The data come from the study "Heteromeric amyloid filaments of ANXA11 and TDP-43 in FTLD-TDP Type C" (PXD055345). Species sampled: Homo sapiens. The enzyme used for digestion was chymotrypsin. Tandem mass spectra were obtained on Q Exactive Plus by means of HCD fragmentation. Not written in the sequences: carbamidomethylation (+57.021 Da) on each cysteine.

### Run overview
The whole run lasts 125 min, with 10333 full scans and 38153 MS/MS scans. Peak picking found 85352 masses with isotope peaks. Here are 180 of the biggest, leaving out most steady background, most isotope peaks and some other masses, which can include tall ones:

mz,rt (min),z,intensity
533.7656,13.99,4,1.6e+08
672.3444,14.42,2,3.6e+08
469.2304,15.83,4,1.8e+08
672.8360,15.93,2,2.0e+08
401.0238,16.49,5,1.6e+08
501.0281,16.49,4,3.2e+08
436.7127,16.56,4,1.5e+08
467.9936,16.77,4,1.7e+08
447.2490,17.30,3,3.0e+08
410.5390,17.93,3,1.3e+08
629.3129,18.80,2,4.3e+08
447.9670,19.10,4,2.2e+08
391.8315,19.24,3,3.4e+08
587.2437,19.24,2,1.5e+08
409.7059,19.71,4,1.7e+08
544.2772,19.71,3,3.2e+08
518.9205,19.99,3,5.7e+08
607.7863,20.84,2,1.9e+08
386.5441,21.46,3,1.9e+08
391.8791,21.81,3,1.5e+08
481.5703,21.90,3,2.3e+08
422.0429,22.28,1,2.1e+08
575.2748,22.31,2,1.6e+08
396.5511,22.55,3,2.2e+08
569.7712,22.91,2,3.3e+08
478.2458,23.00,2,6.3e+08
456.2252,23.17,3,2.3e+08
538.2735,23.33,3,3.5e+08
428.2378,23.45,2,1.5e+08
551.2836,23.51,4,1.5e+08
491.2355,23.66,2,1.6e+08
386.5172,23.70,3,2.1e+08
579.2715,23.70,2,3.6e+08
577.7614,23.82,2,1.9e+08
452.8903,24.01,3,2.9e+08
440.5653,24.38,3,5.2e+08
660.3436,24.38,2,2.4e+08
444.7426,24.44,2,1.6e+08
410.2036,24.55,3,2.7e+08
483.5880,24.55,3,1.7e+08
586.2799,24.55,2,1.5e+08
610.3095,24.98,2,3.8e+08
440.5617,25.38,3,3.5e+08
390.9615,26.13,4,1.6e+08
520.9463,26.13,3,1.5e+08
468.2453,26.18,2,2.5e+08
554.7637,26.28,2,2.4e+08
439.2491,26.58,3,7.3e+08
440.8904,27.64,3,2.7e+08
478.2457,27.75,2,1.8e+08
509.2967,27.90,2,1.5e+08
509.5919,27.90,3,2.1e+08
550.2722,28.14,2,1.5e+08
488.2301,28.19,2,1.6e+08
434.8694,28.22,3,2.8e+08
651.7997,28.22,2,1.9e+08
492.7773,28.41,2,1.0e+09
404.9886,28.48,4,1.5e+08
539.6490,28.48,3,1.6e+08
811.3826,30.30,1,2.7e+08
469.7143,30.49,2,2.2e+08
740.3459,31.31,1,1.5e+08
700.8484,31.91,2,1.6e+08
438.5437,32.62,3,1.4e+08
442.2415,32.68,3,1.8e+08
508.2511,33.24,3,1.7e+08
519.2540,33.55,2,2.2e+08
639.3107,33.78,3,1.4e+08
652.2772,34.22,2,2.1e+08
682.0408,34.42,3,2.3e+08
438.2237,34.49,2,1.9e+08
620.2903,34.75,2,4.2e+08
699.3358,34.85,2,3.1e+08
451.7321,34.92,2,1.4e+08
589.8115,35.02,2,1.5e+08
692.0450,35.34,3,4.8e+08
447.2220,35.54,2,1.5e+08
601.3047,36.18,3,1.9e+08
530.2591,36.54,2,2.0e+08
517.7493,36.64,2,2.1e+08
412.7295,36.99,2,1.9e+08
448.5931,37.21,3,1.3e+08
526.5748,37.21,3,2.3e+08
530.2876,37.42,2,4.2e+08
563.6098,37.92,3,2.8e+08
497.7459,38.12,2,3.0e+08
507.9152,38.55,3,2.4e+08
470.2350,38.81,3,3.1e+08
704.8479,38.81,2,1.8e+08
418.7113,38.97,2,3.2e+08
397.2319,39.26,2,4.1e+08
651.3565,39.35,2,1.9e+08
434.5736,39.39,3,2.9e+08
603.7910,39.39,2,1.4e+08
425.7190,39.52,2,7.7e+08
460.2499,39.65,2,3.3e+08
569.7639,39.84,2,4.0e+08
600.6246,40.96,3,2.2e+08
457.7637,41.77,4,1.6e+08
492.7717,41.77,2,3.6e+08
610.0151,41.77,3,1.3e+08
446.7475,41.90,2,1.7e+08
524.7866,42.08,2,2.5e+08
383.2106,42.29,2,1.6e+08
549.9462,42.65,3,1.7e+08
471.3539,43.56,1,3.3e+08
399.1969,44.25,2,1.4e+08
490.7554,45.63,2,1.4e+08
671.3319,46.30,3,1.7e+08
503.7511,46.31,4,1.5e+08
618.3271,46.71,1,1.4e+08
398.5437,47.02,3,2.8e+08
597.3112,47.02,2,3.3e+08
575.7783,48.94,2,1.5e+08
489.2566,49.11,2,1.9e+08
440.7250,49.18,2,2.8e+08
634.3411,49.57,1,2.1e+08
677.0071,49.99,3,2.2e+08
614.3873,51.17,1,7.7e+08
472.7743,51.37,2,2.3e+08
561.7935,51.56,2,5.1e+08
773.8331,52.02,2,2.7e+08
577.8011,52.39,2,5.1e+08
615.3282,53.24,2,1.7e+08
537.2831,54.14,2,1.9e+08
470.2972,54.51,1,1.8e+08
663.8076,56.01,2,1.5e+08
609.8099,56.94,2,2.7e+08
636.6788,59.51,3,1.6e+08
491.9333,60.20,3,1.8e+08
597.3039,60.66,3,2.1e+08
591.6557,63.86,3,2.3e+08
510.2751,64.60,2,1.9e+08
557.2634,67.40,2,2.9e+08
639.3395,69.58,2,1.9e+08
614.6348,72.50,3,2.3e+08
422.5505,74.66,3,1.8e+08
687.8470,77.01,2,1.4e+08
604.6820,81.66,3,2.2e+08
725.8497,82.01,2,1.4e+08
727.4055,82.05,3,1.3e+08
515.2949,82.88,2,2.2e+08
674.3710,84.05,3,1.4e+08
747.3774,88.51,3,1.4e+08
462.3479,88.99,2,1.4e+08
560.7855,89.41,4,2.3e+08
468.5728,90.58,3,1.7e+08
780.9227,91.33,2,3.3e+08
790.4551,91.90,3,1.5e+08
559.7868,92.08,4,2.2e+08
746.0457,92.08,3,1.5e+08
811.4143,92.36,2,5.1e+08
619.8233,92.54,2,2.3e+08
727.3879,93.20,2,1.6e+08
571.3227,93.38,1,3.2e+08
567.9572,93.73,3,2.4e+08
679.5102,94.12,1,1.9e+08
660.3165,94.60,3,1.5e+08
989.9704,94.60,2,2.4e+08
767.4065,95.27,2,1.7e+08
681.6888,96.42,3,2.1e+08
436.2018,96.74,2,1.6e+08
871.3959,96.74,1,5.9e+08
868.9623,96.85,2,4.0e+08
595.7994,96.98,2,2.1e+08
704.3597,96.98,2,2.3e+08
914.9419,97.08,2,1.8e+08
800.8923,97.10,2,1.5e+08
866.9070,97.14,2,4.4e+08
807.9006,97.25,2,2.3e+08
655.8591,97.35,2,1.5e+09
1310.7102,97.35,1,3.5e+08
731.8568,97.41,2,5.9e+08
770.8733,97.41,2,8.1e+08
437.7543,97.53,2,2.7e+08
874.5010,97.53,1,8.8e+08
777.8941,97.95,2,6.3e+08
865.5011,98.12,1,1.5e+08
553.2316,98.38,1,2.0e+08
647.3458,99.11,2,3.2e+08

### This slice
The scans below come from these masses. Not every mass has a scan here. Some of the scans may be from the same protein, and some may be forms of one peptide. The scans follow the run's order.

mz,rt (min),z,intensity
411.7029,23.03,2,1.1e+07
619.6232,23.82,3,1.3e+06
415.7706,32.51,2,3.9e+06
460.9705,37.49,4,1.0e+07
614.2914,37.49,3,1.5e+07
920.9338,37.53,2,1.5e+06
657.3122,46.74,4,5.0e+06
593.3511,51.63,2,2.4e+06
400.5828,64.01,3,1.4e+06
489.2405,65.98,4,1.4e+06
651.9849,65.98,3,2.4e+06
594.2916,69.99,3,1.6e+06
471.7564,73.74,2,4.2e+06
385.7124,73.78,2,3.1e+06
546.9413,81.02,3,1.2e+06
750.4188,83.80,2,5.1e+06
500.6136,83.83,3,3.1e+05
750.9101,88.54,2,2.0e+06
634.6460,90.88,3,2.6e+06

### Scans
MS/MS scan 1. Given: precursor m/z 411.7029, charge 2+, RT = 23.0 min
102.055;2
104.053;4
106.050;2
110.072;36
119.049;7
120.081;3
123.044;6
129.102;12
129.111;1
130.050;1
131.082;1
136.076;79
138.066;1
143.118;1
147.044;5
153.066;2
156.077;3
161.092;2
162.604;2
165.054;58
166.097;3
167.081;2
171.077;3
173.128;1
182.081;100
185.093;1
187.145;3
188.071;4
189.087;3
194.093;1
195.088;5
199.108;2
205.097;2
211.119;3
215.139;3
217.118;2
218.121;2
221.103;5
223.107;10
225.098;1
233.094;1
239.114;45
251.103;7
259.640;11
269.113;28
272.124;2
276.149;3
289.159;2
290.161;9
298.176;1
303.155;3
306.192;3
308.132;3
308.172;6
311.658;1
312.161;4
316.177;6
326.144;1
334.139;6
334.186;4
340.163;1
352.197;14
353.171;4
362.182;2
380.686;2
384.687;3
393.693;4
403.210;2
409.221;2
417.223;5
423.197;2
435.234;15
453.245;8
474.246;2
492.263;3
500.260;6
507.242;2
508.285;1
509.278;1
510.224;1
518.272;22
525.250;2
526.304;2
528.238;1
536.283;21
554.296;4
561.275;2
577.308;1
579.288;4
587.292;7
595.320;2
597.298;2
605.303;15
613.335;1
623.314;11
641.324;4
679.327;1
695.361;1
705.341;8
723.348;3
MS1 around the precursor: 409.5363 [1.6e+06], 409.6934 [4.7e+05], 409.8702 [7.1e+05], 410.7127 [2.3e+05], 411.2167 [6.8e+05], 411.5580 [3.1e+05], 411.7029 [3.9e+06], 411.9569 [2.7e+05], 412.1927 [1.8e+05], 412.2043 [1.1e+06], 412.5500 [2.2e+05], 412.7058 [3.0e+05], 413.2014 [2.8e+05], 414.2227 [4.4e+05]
Likeliest peptide: HTITTSY (99%)
Protein: Ras-related protein Rab-10 (RAB10, P61026)
Annotation: 110.072: imm H; 136.076: imm Y; 161.092: internal TS-CO; 171.077: internal TS-H2O; 182.081: y1; 187.145: internal TI-CO; 189.087: internal TS; 211.119: a2; 215.139: internal TI; 218.121: b4-H2O++; 221.103: b2-H2O; 239.114: b2; 251.103: y2-H2O; 269.113: y2; 312.161: b6-H2O++; 334.186: b3-H2O; 352.197: b3; 435.234: b4-H2O; 453.245: b4; 536.283: b5-H2O; 554.296: b5; 623.314: b6-H2O; 641.324: b6

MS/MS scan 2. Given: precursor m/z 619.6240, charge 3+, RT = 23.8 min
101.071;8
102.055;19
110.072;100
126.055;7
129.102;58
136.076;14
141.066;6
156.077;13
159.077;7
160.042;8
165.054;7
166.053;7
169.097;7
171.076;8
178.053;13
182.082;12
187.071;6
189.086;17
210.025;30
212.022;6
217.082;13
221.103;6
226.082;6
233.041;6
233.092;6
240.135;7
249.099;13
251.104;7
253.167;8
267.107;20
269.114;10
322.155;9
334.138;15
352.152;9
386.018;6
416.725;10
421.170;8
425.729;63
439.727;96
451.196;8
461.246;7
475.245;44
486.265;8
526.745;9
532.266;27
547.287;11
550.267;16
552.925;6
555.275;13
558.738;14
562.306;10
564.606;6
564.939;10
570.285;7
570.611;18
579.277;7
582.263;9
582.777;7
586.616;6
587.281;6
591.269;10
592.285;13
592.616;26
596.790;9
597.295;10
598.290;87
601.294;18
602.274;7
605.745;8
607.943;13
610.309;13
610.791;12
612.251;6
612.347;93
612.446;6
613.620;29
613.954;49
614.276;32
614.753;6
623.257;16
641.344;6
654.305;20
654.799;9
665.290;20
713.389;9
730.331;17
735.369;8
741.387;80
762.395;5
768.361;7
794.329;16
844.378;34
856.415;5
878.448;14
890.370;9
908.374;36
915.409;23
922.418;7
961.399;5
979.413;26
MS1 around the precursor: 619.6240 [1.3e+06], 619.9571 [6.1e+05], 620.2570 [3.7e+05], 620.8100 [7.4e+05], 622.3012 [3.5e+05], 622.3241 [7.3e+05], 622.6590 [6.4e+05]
Likeliest peptide: LRNIDEHANEDVERM[+15.9949] (99%)
Protein: Ras-related protein Rab-10 (RAB10, P61026)
Annotation: 102.055: imm E; 110.072: imm H; 166.053: y1; 249.099: internal EH-H2O; 253.167: b2-NH3; 267.107: internal EH; 322.155: y2; 439.727: b7++; 451.196: y3; 475.245: b8++; 486.265: y4-CH4SO; 532.266: b9++; 550.267: y4; 558.738: y9++; 596.790: b10++; 597.295: b10++ isotope; 598.290: precursor-CH4SO+++; 601.294: y5-CH4SO; 612.347: b5; 613.620: precursor-H2O+++; 613.954: precursor-NH3+++; 614.753: y10-NH3++; 623.257: y10++; 654.305: b11++; 665.290: y5; 713.389: a6; 730.331: y6-CH4SO; 741.387: b6; 768.361: b13++; 794.329: y6; 844.378: y7-CH4SO; 878.448: b7; 890.370: y7-H2O; 908.374: y7; 915.409: y8-CH4SO; 961.399: y8-H2O; 979.413: y8

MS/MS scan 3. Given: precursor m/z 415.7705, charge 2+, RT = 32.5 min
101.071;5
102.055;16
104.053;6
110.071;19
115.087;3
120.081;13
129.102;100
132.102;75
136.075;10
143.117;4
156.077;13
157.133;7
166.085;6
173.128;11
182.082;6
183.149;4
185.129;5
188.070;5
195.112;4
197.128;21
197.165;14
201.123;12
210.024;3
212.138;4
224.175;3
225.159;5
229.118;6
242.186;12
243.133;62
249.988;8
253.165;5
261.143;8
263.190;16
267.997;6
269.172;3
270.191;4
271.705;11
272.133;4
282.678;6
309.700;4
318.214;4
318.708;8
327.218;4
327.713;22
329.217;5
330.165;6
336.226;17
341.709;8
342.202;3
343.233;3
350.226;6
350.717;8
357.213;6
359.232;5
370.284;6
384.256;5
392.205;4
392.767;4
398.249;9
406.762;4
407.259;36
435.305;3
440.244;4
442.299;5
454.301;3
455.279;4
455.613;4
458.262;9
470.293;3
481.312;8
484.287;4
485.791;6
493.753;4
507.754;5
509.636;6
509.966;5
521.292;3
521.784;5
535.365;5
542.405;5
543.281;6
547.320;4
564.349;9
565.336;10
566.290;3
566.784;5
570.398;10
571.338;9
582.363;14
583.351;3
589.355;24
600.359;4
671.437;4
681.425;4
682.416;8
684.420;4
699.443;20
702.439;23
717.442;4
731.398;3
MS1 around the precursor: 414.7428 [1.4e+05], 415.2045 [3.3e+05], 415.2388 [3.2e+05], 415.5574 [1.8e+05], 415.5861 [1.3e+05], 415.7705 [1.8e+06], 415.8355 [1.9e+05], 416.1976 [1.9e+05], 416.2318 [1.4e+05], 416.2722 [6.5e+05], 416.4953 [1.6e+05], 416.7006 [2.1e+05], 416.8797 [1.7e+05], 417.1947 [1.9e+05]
Likeliest peptide: KIKTVEL (65%); KLKSLEI (10%)
Protein: Ras-related protein Rab-10 (RAB10, P61026) (or a close relative), if the peptide is right
Annotation (best match): 102.055: imm E; 132.102: y1; 224.175: b2-H2O; 225.159: b2-NH3; 242.186: b2; 243.133: y2-H2O; 261.143: y2; 329.217: internal KTV; 330.165: internal TVE; 341.709: b6-NH3++; 342.202: y3-H2O; 343.233: internal IKT; 350.226: b6++; 370.284: b3; 406.762: precursor-H2O++; 407.259: precursor-NH3++; 442.299: internal IKTV; 454.301: b4-NH3; 458.262: internal KTVE; 542.405: a5; 570.398: b5; 589.355: y5; 681.425: b6-H2O; 682.416: b6-NH3; 699.443: b6; 702.439: y6

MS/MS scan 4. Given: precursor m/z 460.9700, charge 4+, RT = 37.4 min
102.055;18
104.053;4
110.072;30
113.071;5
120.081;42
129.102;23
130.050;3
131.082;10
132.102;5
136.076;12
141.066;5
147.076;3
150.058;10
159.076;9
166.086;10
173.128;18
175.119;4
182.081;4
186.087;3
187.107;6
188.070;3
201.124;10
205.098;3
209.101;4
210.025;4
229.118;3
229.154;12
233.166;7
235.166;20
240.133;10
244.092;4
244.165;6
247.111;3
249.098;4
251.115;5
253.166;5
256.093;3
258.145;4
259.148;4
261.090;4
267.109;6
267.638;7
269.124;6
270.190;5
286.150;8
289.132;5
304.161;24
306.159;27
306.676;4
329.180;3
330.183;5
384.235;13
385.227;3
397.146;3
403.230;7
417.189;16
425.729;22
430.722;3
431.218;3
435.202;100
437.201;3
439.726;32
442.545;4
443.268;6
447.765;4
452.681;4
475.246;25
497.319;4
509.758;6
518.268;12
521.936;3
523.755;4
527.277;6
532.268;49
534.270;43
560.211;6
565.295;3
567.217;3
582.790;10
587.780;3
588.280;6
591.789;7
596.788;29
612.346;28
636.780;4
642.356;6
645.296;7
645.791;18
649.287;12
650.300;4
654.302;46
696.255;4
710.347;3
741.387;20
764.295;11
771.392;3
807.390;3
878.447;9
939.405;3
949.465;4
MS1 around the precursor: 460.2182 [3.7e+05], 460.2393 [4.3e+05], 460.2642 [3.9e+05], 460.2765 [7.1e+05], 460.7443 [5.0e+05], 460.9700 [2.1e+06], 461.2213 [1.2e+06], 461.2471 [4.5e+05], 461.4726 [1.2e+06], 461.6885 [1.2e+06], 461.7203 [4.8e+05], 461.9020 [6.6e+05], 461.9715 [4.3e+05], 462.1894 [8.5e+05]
Relative to scan 2, this peptide measures about 16.00 Da lighter. Recurring here: that scan's b5, b6, b7, b7++, b8++, b9++, b10++ and b11++. Moved by the same mass: that scan's y1 to 150.058, y2 to 306.159, y3 to 435.202, y4 to 534.270.
Likeliest peptide: LRNIDEHANEDVERM (99%)
Protein: Ras-related protein Rab-10 (RAB10, P61026)
Annotation: 102.055: imm E; 104.053: imm M; 110.072: imm H; 150.058: y1; 186.087: internal AN; 201.124: internal ID-CO; 209.101: y3-H2O++; 229.118: internal ID; 244.092: internal NE; 249.098: internal EH-H2O; 253.166: b2-NH3; 267.109: internal EH; 267.638: y4++; 270.190: b2; 286.150: internal ER; 289.132: y2-NH3; 306.159: y2; 306.676: b5++; 384.235: b3; 417.189: y3-H2O; 430.722: b7-H2O++; 431.218: b7-NH3++; 435.202: y3; 439.726: b7++; 475.246: b8++; 497.319: b4; 523.755: b9-NH3++; 532.268: b9++; 534.270: y4; 587.780: b10-H2O++; 588.280: b10-NH3++; 596.788: b10++; 612.346: b5; 645.296: b11-H2O++; 645.791: b11-NH3++; 654.302: b11++; 741.387: b6; 878.447: b7

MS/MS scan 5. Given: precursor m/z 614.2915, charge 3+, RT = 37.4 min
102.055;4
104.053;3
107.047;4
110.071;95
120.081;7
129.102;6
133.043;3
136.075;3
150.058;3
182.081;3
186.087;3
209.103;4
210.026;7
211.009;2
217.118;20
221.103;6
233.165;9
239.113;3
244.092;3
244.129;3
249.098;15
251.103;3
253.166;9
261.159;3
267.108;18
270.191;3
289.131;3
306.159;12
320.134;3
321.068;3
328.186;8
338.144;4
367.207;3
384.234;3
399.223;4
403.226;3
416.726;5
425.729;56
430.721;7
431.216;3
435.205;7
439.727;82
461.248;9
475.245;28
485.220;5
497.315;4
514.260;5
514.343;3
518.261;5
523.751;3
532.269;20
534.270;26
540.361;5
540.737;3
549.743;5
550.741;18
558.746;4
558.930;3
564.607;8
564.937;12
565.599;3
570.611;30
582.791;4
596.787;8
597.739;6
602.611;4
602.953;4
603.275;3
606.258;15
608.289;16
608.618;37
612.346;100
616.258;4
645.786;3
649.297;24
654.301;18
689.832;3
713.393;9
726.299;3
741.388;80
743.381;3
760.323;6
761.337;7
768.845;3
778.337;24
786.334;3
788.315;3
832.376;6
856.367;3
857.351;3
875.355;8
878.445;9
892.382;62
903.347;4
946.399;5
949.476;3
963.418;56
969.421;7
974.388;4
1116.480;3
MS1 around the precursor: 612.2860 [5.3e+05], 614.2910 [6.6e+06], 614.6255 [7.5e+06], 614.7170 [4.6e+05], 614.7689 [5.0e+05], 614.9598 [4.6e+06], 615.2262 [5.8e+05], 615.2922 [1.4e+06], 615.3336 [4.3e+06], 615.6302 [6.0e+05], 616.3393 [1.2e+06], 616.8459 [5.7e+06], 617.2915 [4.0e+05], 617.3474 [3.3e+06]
The same neutral mass as scan 4, in a different charge state and at about the same time. Recurring here: scan 4's b8++, b9++, b10++, b11++, y1, y2, y3 and y4.
Likeliest peptide: LRNIDEHANEDVERM (99%)
Protein: Ras-related protein Rab-10 (RAB10, P61026)
Annotation: 102.055: imm E; 104.053: imm M; 110.071: imm H; 150.058: y1; 186.087: internal AN; 209.103: internal HA; 239.113: internal EH-CO; 244.092: internal NE; 249.098: internal EH-H2O; 253.166: b2-NH3; 267.108: internal EH; 270.191: b2; 289.131: y2-NH3; 306.159: y2; 320.134: internal EHA-H2O; 338.144: internal EHA; 367.207: b3-NH3; 384.234: b3; 430.721: b7-H2O++; 431.216: b7-NH3++; 435.205: y3; 439.727: b7++; 475.245: b8++; 497.315: b4; 523.751: b9-NH3++; 532.269: b9++; 534.270: y4; 550.741: y9++; 596.787: b10++; 606.258: y10-H2O++; 608.289: precursor-H2O+++; 608.618: precursor-NH3+++; 612.346: b5; 645.786: b11-NH3++; 649.297: y5; 654.301: b11++; 713.393: a6; 741.388: b6; 760.323: y6-H2O; 778.337: y6; 786.334: y13++; 875.355: y7-NH3; 878.445: b7; 892.382: y7; 946.399: y8-NH3; 949.476: b8; 963.418: y8

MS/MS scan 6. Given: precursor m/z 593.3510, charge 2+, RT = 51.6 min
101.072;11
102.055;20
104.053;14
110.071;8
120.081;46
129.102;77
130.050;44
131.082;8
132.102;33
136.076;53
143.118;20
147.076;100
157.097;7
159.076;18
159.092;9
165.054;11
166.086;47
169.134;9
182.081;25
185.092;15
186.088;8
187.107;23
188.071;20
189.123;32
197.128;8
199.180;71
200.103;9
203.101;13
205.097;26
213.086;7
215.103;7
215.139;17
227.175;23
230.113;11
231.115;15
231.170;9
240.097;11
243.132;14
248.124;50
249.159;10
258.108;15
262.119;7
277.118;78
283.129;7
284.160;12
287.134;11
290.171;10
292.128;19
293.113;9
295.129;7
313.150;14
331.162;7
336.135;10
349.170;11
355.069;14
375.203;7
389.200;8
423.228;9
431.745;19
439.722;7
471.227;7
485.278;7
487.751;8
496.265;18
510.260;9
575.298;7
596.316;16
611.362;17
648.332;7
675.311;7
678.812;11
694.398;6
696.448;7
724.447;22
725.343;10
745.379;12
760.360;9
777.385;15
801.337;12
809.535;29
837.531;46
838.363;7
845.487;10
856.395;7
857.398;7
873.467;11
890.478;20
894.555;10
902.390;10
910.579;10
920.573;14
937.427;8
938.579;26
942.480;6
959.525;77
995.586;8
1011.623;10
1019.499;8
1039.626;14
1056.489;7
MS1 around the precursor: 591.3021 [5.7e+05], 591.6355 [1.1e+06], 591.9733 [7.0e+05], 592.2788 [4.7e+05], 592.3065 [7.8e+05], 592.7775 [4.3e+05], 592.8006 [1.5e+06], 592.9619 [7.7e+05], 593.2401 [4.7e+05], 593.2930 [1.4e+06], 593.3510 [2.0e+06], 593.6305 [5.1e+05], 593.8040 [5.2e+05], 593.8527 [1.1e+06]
Likeliest peptide: LINNRLITTQ (99%)
Protein: ATP synthase F(0) complex subunit a (MT-ATP6, P00846)
Annotation: 101.072: imm Q; 130.050: y1-NH3; 147.076: y1; 199.180: a2; 227.175: b2; 230.113: y2-H2O; 248.124: y2; 331.162: y3-H2O; 349.170: y3; 611.362: b5; 696.448: a6; 724.447: b6; 809.535: a7; 837.531: b7; 845.487: y7; 910.579: a8; 920.573: b8-H2O; 938.579: b8; 959.525: y8; 1039.626: b9

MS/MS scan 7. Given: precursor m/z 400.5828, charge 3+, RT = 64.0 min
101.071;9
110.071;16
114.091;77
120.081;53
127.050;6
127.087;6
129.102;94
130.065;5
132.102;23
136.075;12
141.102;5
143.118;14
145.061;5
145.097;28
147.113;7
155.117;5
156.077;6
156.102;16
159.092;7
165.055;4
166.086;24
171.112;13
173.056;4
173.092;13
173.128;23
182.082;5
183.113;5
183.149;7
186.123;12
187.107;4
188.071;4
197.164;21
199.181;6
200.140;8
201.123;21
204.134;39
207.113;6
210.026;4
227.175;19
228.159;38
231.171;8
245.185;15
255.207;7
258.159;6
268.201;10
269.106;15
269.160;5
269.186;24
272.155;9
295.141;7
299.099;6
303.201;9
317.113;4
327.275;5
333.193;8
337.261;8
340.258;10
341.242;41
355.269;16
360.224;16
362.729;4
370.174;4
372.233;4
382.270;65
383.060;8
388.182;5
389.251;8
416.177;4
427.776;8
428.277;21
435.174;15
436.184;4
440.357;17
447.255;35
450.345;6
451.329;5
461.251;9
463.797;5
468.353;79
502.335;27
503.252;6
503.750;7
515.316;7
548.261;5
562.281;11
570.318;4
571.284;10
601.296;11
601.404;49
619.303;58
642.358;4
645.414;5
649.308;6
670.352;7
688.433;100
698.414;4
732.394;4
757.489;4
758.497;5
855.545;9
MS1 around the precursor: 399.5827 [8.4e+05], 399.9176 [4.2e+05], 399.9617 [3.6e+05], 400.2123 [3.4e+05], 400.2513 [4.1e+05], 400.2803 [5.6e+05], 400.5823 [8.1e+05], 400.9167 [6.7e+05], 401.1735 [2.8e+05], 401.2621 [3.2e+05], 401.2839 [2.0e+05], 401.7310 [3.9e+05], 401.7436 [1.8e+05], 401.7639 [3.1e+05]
Likeliest peptide: KLLLIGDSGVGK (75%); KLLIIGDSGVGK (25%)
Protein: Ras-related protein Rab-10 (RAB10, P61026) (or a close relative)
Annotation (best match): 129.102: y1-H2O; 147.113: y1; 186.123: y2-H2O; 187.107: y2-NH3; 204.134: y2; 303.201: y3; 327.275: a3; 337.261: b3-H2O; 340.258: internal LLL; 355.269: b3; 360.224: y4; 440.357: a4; 447.255: y5; 450.345: b4-H2O; 451.329: b4-NH3; 468.353: b4; 562.281: y6; 601.296: y7-H2O; 619.303: y7; 732.394: y8

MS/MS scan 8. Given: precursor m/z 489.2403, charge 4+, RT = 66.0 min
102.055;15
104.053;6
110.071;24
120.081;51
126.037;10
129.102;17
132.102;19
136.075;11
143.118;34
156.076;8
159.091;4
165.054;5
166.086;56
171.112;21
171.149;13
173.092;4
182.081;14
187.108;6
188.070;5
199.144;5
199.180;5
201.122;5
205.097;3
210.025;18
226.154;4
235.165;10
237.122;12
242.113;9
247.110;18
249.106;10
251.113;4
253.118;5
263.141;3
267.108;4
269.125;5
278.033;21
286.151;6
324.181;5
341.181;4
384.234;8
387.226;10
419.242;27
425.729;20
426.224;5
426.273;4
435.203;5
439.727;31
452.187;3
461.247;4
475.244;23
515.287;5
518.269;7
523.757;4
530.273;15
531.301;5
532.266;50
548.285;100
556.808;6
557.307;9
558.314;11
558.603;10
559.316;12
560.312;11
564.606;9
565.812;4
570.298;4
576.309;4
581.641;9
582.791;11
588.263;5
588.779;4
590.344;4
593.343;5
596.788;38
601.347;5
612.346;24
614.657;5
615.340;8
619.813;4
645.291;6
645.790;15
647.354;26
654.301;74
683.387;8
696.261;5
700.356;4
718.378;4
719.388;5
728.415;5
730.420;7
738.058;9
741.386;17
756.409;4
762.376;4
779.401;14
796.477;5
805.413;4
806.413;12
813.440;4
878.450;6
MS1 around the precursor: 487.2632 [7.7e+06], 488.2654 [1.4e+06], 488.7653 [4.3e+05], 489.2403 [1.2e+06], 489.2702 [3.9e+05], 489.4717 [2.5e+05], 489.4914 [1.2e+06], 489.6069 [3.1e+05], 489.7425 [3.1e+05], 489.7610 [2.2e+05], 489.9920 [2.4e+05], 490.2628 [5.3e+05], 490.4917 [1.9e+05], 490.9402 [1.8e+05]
Against scan 5, this peptide measures about 113.08 Da heavier. Recurring here: scan 5's b5, b6, b7, b7++, b8++, b9++, b10++ and b11++. Moved by the same mass: that scan's y1 to 263.141 (y2 here), y2 to 419.242 (y3 here), y3 to 548.285 (y4 here), y4 to 647.354 (y5 here), y5 to 762.376 (y6 here).
Likeliest peptide: LRNIDEHANEDVERML (99%)
Protein: Ras-related protein Rab-10 (RAB10, P61026)
Annotation: 102.055: imm E; 104.053: imm M; 110.071: imm H; 132.102: y1; 263.141: y2; 267.108: internal EH; 286.151: internal ER; 324.181: y5++; 384.234: b3; 419.242: y3; 439.727: b7++; 452.187: internal EHAN; 475.244: b8++; 523.757: b9-NH3++; 530.273: y4-H2O; 532.266: b9++; 548.285: y4; 564.606: b14+++; 596.788: b10++; 612.346: b5; 645.291: b11-H2O++; 645.790: b11-NH3++; 647.354: y5; 654.301: b11++; 741.386: b6; 762.376: y6; 878.450: b7

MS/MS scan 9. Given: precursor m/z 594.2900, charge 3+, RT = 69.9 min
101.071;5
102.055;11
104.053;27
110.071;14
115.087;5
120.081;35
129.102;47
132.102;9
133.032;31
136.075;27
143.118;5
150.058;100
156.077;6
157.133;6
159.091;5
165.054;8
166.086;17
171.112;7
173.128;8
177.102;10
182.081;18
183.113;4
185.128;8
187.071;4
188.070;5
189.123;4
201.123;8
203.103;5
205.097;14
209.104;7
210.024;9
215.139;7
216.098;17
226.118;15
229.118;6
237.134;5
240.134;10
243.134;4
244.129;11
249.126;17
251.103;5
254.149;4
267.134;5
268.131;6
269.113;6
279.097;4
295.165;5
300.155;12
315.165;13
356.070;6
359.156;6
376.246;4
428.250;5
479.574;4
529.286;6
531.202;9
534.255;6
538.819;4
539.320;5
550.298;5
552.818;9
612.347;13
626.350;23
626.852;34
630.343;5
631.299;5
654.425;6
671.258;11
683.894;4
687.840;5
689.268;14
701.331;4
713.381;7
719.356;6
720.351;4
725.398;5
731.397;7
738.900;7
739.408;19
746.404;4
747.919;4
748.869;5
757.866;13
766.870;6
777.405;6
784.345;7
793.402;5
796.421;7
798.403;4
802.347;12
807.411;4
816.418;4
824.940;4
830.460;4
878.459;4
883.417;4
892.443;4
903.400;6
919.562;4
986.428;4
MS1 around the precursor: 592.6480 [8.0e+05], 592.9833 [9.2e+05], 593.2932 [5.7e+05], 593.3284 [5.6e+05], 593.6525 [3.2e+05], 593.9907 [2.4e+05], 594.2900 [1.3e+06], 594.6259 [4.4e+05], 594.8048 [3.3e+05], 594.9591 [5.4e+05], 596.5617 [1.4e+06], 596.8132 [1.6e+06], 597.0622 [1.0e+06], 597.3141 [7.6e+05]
Likeliest peptide: DKDGDGTITTKELGTVM (99%)
Protein: Calmodulin-1 (CALM1, P0DP23)
Annotation: 102.055: imm E; 104.053: imm M; 150.058: y1; 226.118: b2-H2O; 244.129: b2; 249.126: y2; 300.155: internal ELG; 359.156: b3; 428.250: internal KELG; 531.202: b5; 631.299: b12++; 671.258: b7-H2O; 687.840: b13++; 689.268: b7; 757.866: b15-H2O++; 766.870: b15++; 777.405: y7; 784.345: b8-H2O; 802.347: b8; 807.411: b16-H2O++; 816.418: b16++; 878.459: y8; 903.400: b9; 986.428: b10-H2O

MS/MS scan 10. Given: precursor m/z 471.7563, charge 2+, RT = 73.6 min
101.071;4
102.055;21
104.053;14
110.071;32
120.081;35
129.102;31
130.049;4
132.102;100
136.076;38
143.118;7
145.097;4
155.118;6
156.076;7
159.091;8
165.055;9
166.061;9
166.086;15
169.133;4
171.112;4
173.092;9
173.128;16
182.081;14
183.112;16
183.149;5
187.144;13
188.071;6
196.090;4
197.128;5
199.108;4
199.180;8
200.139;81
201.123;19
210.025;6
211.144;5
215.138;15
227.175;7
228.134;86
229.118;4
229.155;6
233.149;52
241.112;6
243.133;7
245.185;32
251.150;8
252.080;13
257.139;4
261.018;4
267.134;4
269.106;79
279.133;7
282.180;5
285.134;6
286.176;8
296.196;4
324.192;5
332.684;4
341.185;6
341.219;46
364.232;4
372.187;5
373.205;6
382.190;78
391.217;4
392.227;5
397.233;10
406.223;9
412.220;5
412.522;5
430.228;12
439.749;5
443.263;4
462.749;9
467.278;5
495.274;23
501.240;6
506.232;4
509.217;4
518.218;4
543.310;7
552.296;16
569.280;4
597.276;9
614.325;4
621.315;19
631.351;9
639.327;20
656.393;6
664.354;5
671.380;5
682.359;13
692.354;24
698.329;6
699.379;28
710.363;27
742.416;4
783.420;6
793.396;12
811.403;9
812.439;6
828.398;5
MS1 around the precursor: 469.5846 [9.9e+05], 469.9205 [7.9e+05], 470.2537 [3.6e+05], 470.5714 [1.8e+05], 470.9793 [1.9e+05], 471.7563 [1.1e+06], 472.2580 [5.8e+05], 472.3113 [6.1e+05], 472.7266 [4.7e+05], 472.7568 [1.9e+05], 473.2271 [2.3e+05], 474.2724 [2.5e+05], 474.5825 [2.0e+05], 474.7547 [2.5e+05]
Likeliest peptide: MHLIGSATL (99%)
Protein: ATP synthase F(0) complex subunit a (MT-ATP6, P00846)
Annotation: 104.053: imm M; 110.071: imm H; 132.102: y1; 143.118: internal IG-CO; 145.097: internal AT-CO; 171.112: internal IG; 173.092: internal AT; 199.180: internal LI-CO; 215.138: y2-H2O; 227.175: internal LI; 233.149: y2; 241.112: a2; 251.150: internal HL; 269.106: b2; 286.176: y3-H2O; 364.232: internal HLI; 373.205: y4-H2O; 382.190: b3; 391.217: y4; 397.233: y8-H2O++; 430.228: y5-H2O; 462.749: precursor-H2O++; 467.278: a4; 495.274: b4; 543.310: y6-H2O; 552.296: b5; 621.315: b6-H2O; 639.327: b6; 656.393: y7-H2O; 692.354: b7-H2O; 710.363: b7; 793.396: b8-H2O

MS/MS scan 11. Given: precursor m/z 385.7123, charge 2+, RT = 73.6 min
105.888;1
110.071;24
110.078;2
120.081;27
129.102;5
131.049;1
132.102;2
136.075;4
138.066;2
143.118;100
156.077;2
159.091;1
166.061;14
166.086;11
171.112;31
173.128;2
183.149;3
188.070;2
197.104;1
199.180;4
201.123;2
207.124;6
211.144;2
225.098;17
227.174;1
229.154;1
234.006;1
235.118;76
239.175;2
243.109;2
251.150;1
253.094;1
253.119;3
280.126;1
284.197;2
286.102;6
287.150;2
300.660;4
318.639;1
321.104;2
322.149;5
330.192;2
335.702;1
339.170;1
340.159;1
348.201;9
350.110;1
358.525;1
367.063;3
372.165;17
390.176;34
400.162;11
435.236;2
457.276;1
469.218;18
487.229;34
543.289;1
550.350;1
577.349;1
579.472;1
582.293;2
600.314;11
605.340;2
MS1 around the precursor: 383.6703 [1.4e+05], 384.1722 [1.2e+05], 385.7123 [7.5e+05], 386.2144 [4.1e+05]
Likeliest peptide: GLLPHSF (98%)
Protein: ATP synthase F(0) complex subunit a (MT-ATP6, P00846)
Annotation: 110.071: imm H; 120.081: imm F; 143.118: a2; 166.086: y1; 171.112: b2; 183.149: internal LP-CO; 197.104: internal HS-CO; 199.180: internal LL-CO; 207.124: internal PH-CO; 211.144: internal LP; 225.098: internal HS; 227.174: internal LL; 235.118: internal PH; 253.119: y2; 284.197: b3; 300.660: y5++; 322.149: internal PHS; 348.201: internal LPH; 372.165: y3-H2O; 390.176: y3; 435.236: internal LPHS; 469.218: y4-H2O; 487.229: y4; 577.349: a6; 600.314: y5; 605.340: b6

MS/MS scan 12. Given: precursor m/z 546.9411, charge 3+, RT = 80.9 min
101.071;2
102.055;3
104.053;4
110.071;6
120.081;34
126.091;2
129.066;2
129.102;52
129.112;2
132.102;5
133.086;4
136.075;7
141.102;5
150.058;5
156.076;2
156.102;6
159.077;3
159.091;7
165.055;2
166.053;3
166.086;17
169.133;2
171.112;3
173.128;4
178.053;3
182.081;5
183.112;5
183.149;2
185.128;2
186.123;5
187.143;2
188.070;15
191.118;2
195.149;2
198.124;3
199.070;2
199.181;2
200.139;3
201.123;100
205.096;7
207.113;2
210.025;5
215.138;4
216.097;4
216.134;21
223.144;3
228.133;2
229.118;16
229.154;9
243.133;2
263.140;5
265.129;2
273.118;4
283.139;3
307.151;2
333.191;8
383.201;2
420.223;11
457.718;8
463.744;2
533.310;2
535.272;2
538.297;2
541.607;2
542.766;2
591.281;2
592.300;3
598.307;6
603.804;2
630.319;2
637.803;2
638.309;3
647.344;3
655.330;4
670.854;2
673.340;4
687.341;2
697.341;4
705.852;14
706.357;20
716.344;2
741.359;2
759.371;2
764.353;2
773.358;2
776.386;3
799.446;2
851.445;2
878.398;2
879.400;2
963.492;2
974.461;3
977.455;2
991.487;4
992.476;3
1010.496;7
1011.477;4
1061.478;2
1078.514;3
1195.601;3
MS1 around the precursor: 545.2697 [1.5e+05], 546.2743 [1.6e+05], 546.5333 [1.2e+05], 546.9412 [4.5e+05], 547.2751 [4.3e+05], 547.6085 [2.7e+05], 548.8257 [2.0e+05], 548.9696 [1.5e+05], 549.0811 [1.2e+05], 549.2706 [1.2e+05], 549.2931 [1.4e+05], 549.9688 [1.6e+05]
Likeliest peptide: DITNGKSFENISKW (99%)
Protein: Ras-related protein Rab-10 (RAB10, P61026)
Annotation: 102.055: imm E; 120.081: imm F; 159.091: imm W; 186.123: internal GK; 187.143: internal IT-CO; 198.124: internal KS-H2O; 200.139: internal NI-CO; 201.123: a2; 205.096: y1; 215.138: internal IT; 216.097: internal TN; 216.134: internal KS; 228.133: internal NI; 229.118: b2; 273.118: internal TNG; 333.191: y2; 420.223: y3; 533.310: y4; 598.307: y10++; 630.319: y5-NH3; 647.344: y5; 655.330: y11++; 697.341: y12-NH3++; 705.852: y12++; 706.357: y12++ isotope; 716.344: b7; 759.371: y6-NH3; 776.386: y6; 974.461: b9-H2O; 992.476: b9; 1010.496: y8; 1195.601: y10

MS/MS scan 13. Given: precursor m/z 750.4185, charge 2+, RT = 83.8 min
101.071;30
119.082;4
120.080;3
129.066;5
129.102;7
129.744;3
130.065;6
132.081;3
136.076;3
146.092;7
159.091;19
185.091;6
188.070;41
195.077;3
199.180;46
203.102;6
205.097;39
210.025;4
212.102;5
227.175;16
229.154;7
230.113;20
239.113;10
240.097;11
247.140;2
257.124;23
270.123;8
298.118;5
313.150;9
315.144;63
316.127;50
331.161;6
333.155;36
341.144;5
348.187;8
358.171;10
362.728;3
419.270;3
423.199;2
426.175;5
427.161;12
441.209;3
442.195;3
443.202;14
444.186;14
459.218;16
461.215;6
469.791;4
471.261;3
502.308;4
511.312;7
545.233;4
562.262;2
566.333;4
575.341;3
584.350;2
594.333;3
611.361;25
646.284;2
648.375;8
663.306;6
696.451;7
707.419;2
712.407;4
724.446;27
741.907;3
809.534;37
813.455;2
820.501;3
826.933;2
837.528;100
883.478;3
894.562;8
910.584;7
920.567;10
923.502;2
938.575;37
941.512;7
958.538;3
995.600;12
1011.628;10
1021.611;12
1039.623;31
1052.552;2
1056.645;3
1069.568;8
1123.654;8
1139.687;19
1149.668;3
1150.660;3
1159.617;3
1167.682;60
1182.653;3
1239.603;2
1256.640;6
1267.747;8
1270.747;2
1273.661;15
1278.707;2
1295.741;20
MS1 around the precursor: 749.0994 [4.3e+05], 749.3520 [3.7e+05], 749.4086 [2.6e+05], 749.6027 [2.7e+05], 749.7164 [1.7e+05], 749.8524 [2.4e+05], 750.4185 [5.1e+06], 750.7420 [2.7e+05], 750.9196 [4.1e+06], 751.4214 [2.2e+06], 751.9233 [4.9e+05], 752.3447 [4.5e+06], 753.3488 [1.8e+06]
Against scan 6, this peptide measures about 314.13 Da heavier. Recurring here: that scan's b2, b5, b6, b7, b8 and b9. Moved by the same mass: scan 6's y1 to 461.215 (y3 here), y2 to 562.262 (y4 here), y3 to 663.306 (y5 here), y7 to 1159.617 (y9 here), y8 to 1273.661 (y10 here).
Likeliest peptide: LINNRLITTQQW (99%)
Protein: ATP synthase F(0) complex subunit a (MT-ATP6, P00846)
Annotation: 101.071: imm Q; 159.091: imm W; 185.091: internal TT-H2O; 199.180: a2; 203.102: internal TT; 205.097: y1; 212.102: internal TQ-H2O; 227.175: b2; 230.113: internal TQ; 257.124: internal QQ; 313.150: internal TTQ-H2O; 315.144: y2-H2O; 316.127: y2-NH3; 331.161: internal TTQ; 333.155: y2; 358.171: internal TQQ; 362.728: b6++; 419.270: b7++; 443.202: y3-H2O; 444.186: y3-NH3; 459.218: internal TTQQ; 461.215: y3; 469.791: b8++; 511.312: b9-H2O++; 545.233: y4-NH3; 562.262: y4; 575.341: b10-H2O++; 584.350: b10++; 594.333: b5-NH3; 611.361: b5; 646.284: y5-NH3; 648.375: b11++; 663.306: y5; 696.451: a6; 707.419: b6-NH3; 724.446: b6; 741.907: precursor-NH3++; 809.534: a7; 820.501: b7-NH3; 837.528: b7; 910.584: a8; 920.567: b8-H2O; 938.575: b8; 1011.628: a9; 1021.611: b9-H2O; 1039.623: b9; 1139.687: a10; 1149.668: b10-H2O; 1150.660: b10-NH3; 1159.617: y9; 1167.682: b10; 1256.640: y10-NH3; 1267.747: a11; 1273.661: y10; 1278.707: b11-NH3; 1295.741: b11

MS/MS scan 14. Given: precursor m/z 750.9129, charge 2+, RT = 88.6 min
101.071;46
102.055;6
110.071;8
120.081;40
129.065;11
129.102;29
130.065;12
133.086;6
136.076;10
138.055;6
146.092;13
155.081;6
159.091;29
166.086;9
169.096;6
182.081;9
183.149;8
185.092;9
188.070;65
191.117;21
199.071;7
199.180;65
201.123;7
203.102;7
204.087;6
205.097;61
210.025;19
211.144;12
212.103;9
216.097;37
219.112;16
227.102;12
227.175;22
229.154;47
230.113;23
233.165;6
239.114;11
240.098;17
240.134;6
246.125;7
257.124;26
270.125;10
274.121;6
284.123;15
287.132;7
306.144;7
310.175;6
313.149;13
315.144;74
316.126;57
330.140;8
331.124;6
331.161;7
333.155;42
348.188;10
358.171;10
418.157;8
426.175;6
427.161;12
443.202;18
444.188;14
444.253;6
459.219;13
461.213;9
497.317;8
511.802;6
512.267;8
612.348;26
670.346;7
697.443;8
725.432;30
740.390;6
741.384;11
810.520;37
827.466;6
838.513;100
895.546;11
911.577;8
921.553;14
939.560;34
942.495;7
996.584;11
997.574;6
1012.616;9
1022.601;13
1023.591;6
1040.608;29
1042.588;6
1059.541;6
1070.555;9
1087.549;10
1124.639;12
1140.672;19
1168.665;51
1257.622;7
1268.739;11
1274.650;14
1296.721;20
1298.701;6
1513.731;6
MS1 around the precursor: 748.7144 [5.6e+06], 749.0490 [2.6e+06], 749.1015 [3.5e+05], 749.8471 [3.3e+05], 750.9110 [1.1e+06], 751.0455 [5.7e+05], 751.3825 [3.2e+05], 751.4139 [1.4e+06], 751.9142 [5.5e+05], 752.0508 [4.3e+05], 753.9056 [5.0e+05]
Against scan 13, the neutral mass is about 0.99 Da heavier. Recurring here: that scan's b2, y1, y2 and y3. Moved by the same mass: that scan's b5 to 612.348, b6 to 725.432, b7 to 838.513, b8 to 939.560, b9 to 1040.608.
Likeliest peptide: LINN[+0.9840]RLITTQQW (60%); LIN[+0.9840]NRLITTQQW (40%)
Protein: ATP synthase F(0) complex subunit a (MT-ATP6, P00846)
Annotation (best match): 101.071: imm Q; 159.091: imm W; 199.180: a2; 205.097: y1; 227.175: b2; 313.149: internal TTQ-H2O; 315.144: y2-H2O; 316.126: y2-NH3; 331.161: internal TTQ; 333.155: y2; 358.171: internal TQQ; 443.202: y3-H2O; 444.188: y3-NH3; 459.219: internal TTQQ; 461.213: y3; 511.802: b9-H2O++; 612.348: b5; 725.432: b6; 810.520: a7; 838.513: b7; 921.553: b8-H2O; 939.560: b8; 1012.616: a9; 1022.601: b9-H2O; 1040.608: b9; 1140.672: a10; 1168.665: b10; 1257.622: y10-NH3; 1274.650: y10; 1296.721: b11

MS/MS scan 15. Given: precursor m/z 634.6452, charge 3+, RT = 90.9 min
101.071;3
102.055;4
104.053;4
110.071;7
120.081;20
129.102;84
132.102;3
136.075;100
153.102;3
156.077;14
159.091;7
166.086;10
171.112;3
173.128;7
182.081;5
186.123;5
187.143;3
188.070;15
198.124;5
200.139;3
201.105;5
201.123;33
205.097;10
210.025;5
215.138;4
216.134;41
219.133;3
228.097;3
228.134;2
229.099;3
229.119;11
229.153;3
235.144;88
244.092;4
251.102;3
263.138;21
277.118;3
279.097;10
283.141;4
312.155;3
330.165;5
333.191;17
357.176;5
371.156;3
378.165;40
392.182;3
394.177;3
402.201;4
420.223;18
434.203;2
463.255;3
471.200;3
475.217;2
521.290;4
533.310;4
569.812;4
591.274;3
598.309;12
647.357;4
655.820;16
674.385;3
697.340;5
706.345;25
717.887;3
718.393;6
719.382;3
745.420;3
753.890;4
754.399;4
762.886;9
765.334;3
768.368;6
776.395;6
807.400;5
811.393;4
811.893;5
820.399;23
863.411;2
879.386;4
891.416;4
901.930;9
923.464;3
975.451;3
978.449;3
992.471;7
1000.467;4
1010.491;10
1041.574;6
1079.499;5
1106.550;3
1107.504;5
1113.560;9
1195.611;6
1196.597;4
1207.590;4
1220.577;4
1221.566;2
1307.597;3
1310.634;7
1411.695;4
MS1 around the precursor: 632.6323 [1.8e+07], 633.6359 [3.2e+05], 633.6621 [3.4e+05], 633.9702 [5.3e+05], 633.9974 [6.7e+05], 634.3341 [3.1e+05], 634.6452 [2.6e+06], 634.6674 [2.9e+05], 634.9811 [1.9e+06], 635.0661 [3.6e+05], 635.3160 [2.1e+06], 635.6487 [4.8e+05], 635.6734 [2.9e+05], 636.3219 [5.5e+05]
Compared with scan 12, this peptide measures about 263.11 Da heavier. Recurring here: that scan's y2, y3, y4, y5, y6, y8, y10 and y10++.
Likeliest peptide: VYDITN[+0.9840]GKSFENISKW (99%)
Protein: Ras-related protein Rab-10 (RAB10, P61026)
Annotation: 102.055: imm E; 120.081: imm F; 136.075: imm Y; 159.091: imm W; 173.128: internal IS-CO; 186.123: internal GK; 187.143: internal IT-CO; 198.124: internal KS-H2O; 200.139: internal NI-CO; 201.123: internal IS; 205.097: y1; 215.138: internal IT; 216.134: internal KS; 228.134: internal NI; 229.119: internal DI; 235.144: a2; 244.092: internal EN; 251.102: internal YD-CO; 263.138: b2; 277.118: internal FE; 279.097: internal YD; 312.155: internal DIT-H2O; 330.165: internal DIT; 333.191: y2; 357.176: internal ENI; 378.165: b3; 392.182: internal YDI; 420.223: y3; 533.310: y4; 598.309: y10++; 647.357: y5; 655.820: y11++; 697.340: y12-H2O++; 706.345: y12++; 753.890: y13-H2O++; 762.886: y13++; 776.395: y6; 811.393: y14-H2O++; 811.893: y14-NH3++; 820.399: y14++; 901.930: y15++; 923.464: y7; 1010.491: y8; 1195.611: y10; 1310.634: y11; 1411.695: y12

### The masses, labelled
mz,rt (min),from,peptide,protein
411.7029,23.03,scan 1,HTITTSY,RAB10
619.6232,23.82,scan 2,LRNIDEHANEDVERM[+15.9949],RAB10
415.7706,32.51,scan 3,KIKTVEL (uncertain),"RAB10 (or a close relative), if the peptide is right"
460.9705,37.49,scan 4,LRNIDEHANEDVERM,RAB10
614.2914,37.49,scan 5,LRNIDEHANEDVERM,RAB10
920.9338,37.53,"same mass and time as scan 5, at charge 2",LRNIDEHANEDVERM,RAB10
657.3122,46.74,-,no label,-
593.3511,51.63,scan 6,LINNRLITTQ,MT-ATP6
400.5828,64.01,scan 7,KLLLIGDSGVGK (I or L uncertain),RAB10 (or a close relative)
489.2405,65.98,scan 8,LRNIDEHANEDVERML,RAB10
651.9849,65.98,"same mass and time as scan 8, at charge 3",LRNIDEHANEDVERML,RAB10
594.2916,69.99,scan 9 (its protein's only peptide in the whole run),DKDGDGTITTKELGTVM,CALM1 (rests on one peptide)
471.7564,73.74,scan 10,MHLIGSATL,MT-ATP6
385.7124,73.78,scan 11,GLLPHSF,MT-ATP6
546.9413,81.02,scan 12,DITNGKSFENISKW,RAB10
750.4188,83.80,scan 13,LINNRLITTQQW,MT-ATP6
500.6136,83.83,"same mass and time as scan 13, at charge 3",LINNRLITTQQW,MT-ATP6
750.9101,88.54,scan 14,LINN[+0.9840]RLITTQQW (site uncertain),MT-ATP6
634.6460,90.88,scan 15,VYDITN[+0.9840]GKSFENISKW,RAB10

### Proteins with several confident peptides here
- Scans 1, 2, 4, 5, 7, 8, 12 and 15: 6 peptides of Ras-related protein Rab-10 (RAB10, P61026). These scans cover residues 11-22, 72-78 and 88-119 of its 200 residues. 1 of the peptides could also come from a close relative. Scan 3 may belong here too.
- Scans 6, 10, 11, 13 and 14: 4 peptides of ATP synthase F(0) complex subunit a (MT-ATP6, P00846). These scans cover residues 37-48, 86-92 and 171-179 of its 226 residues.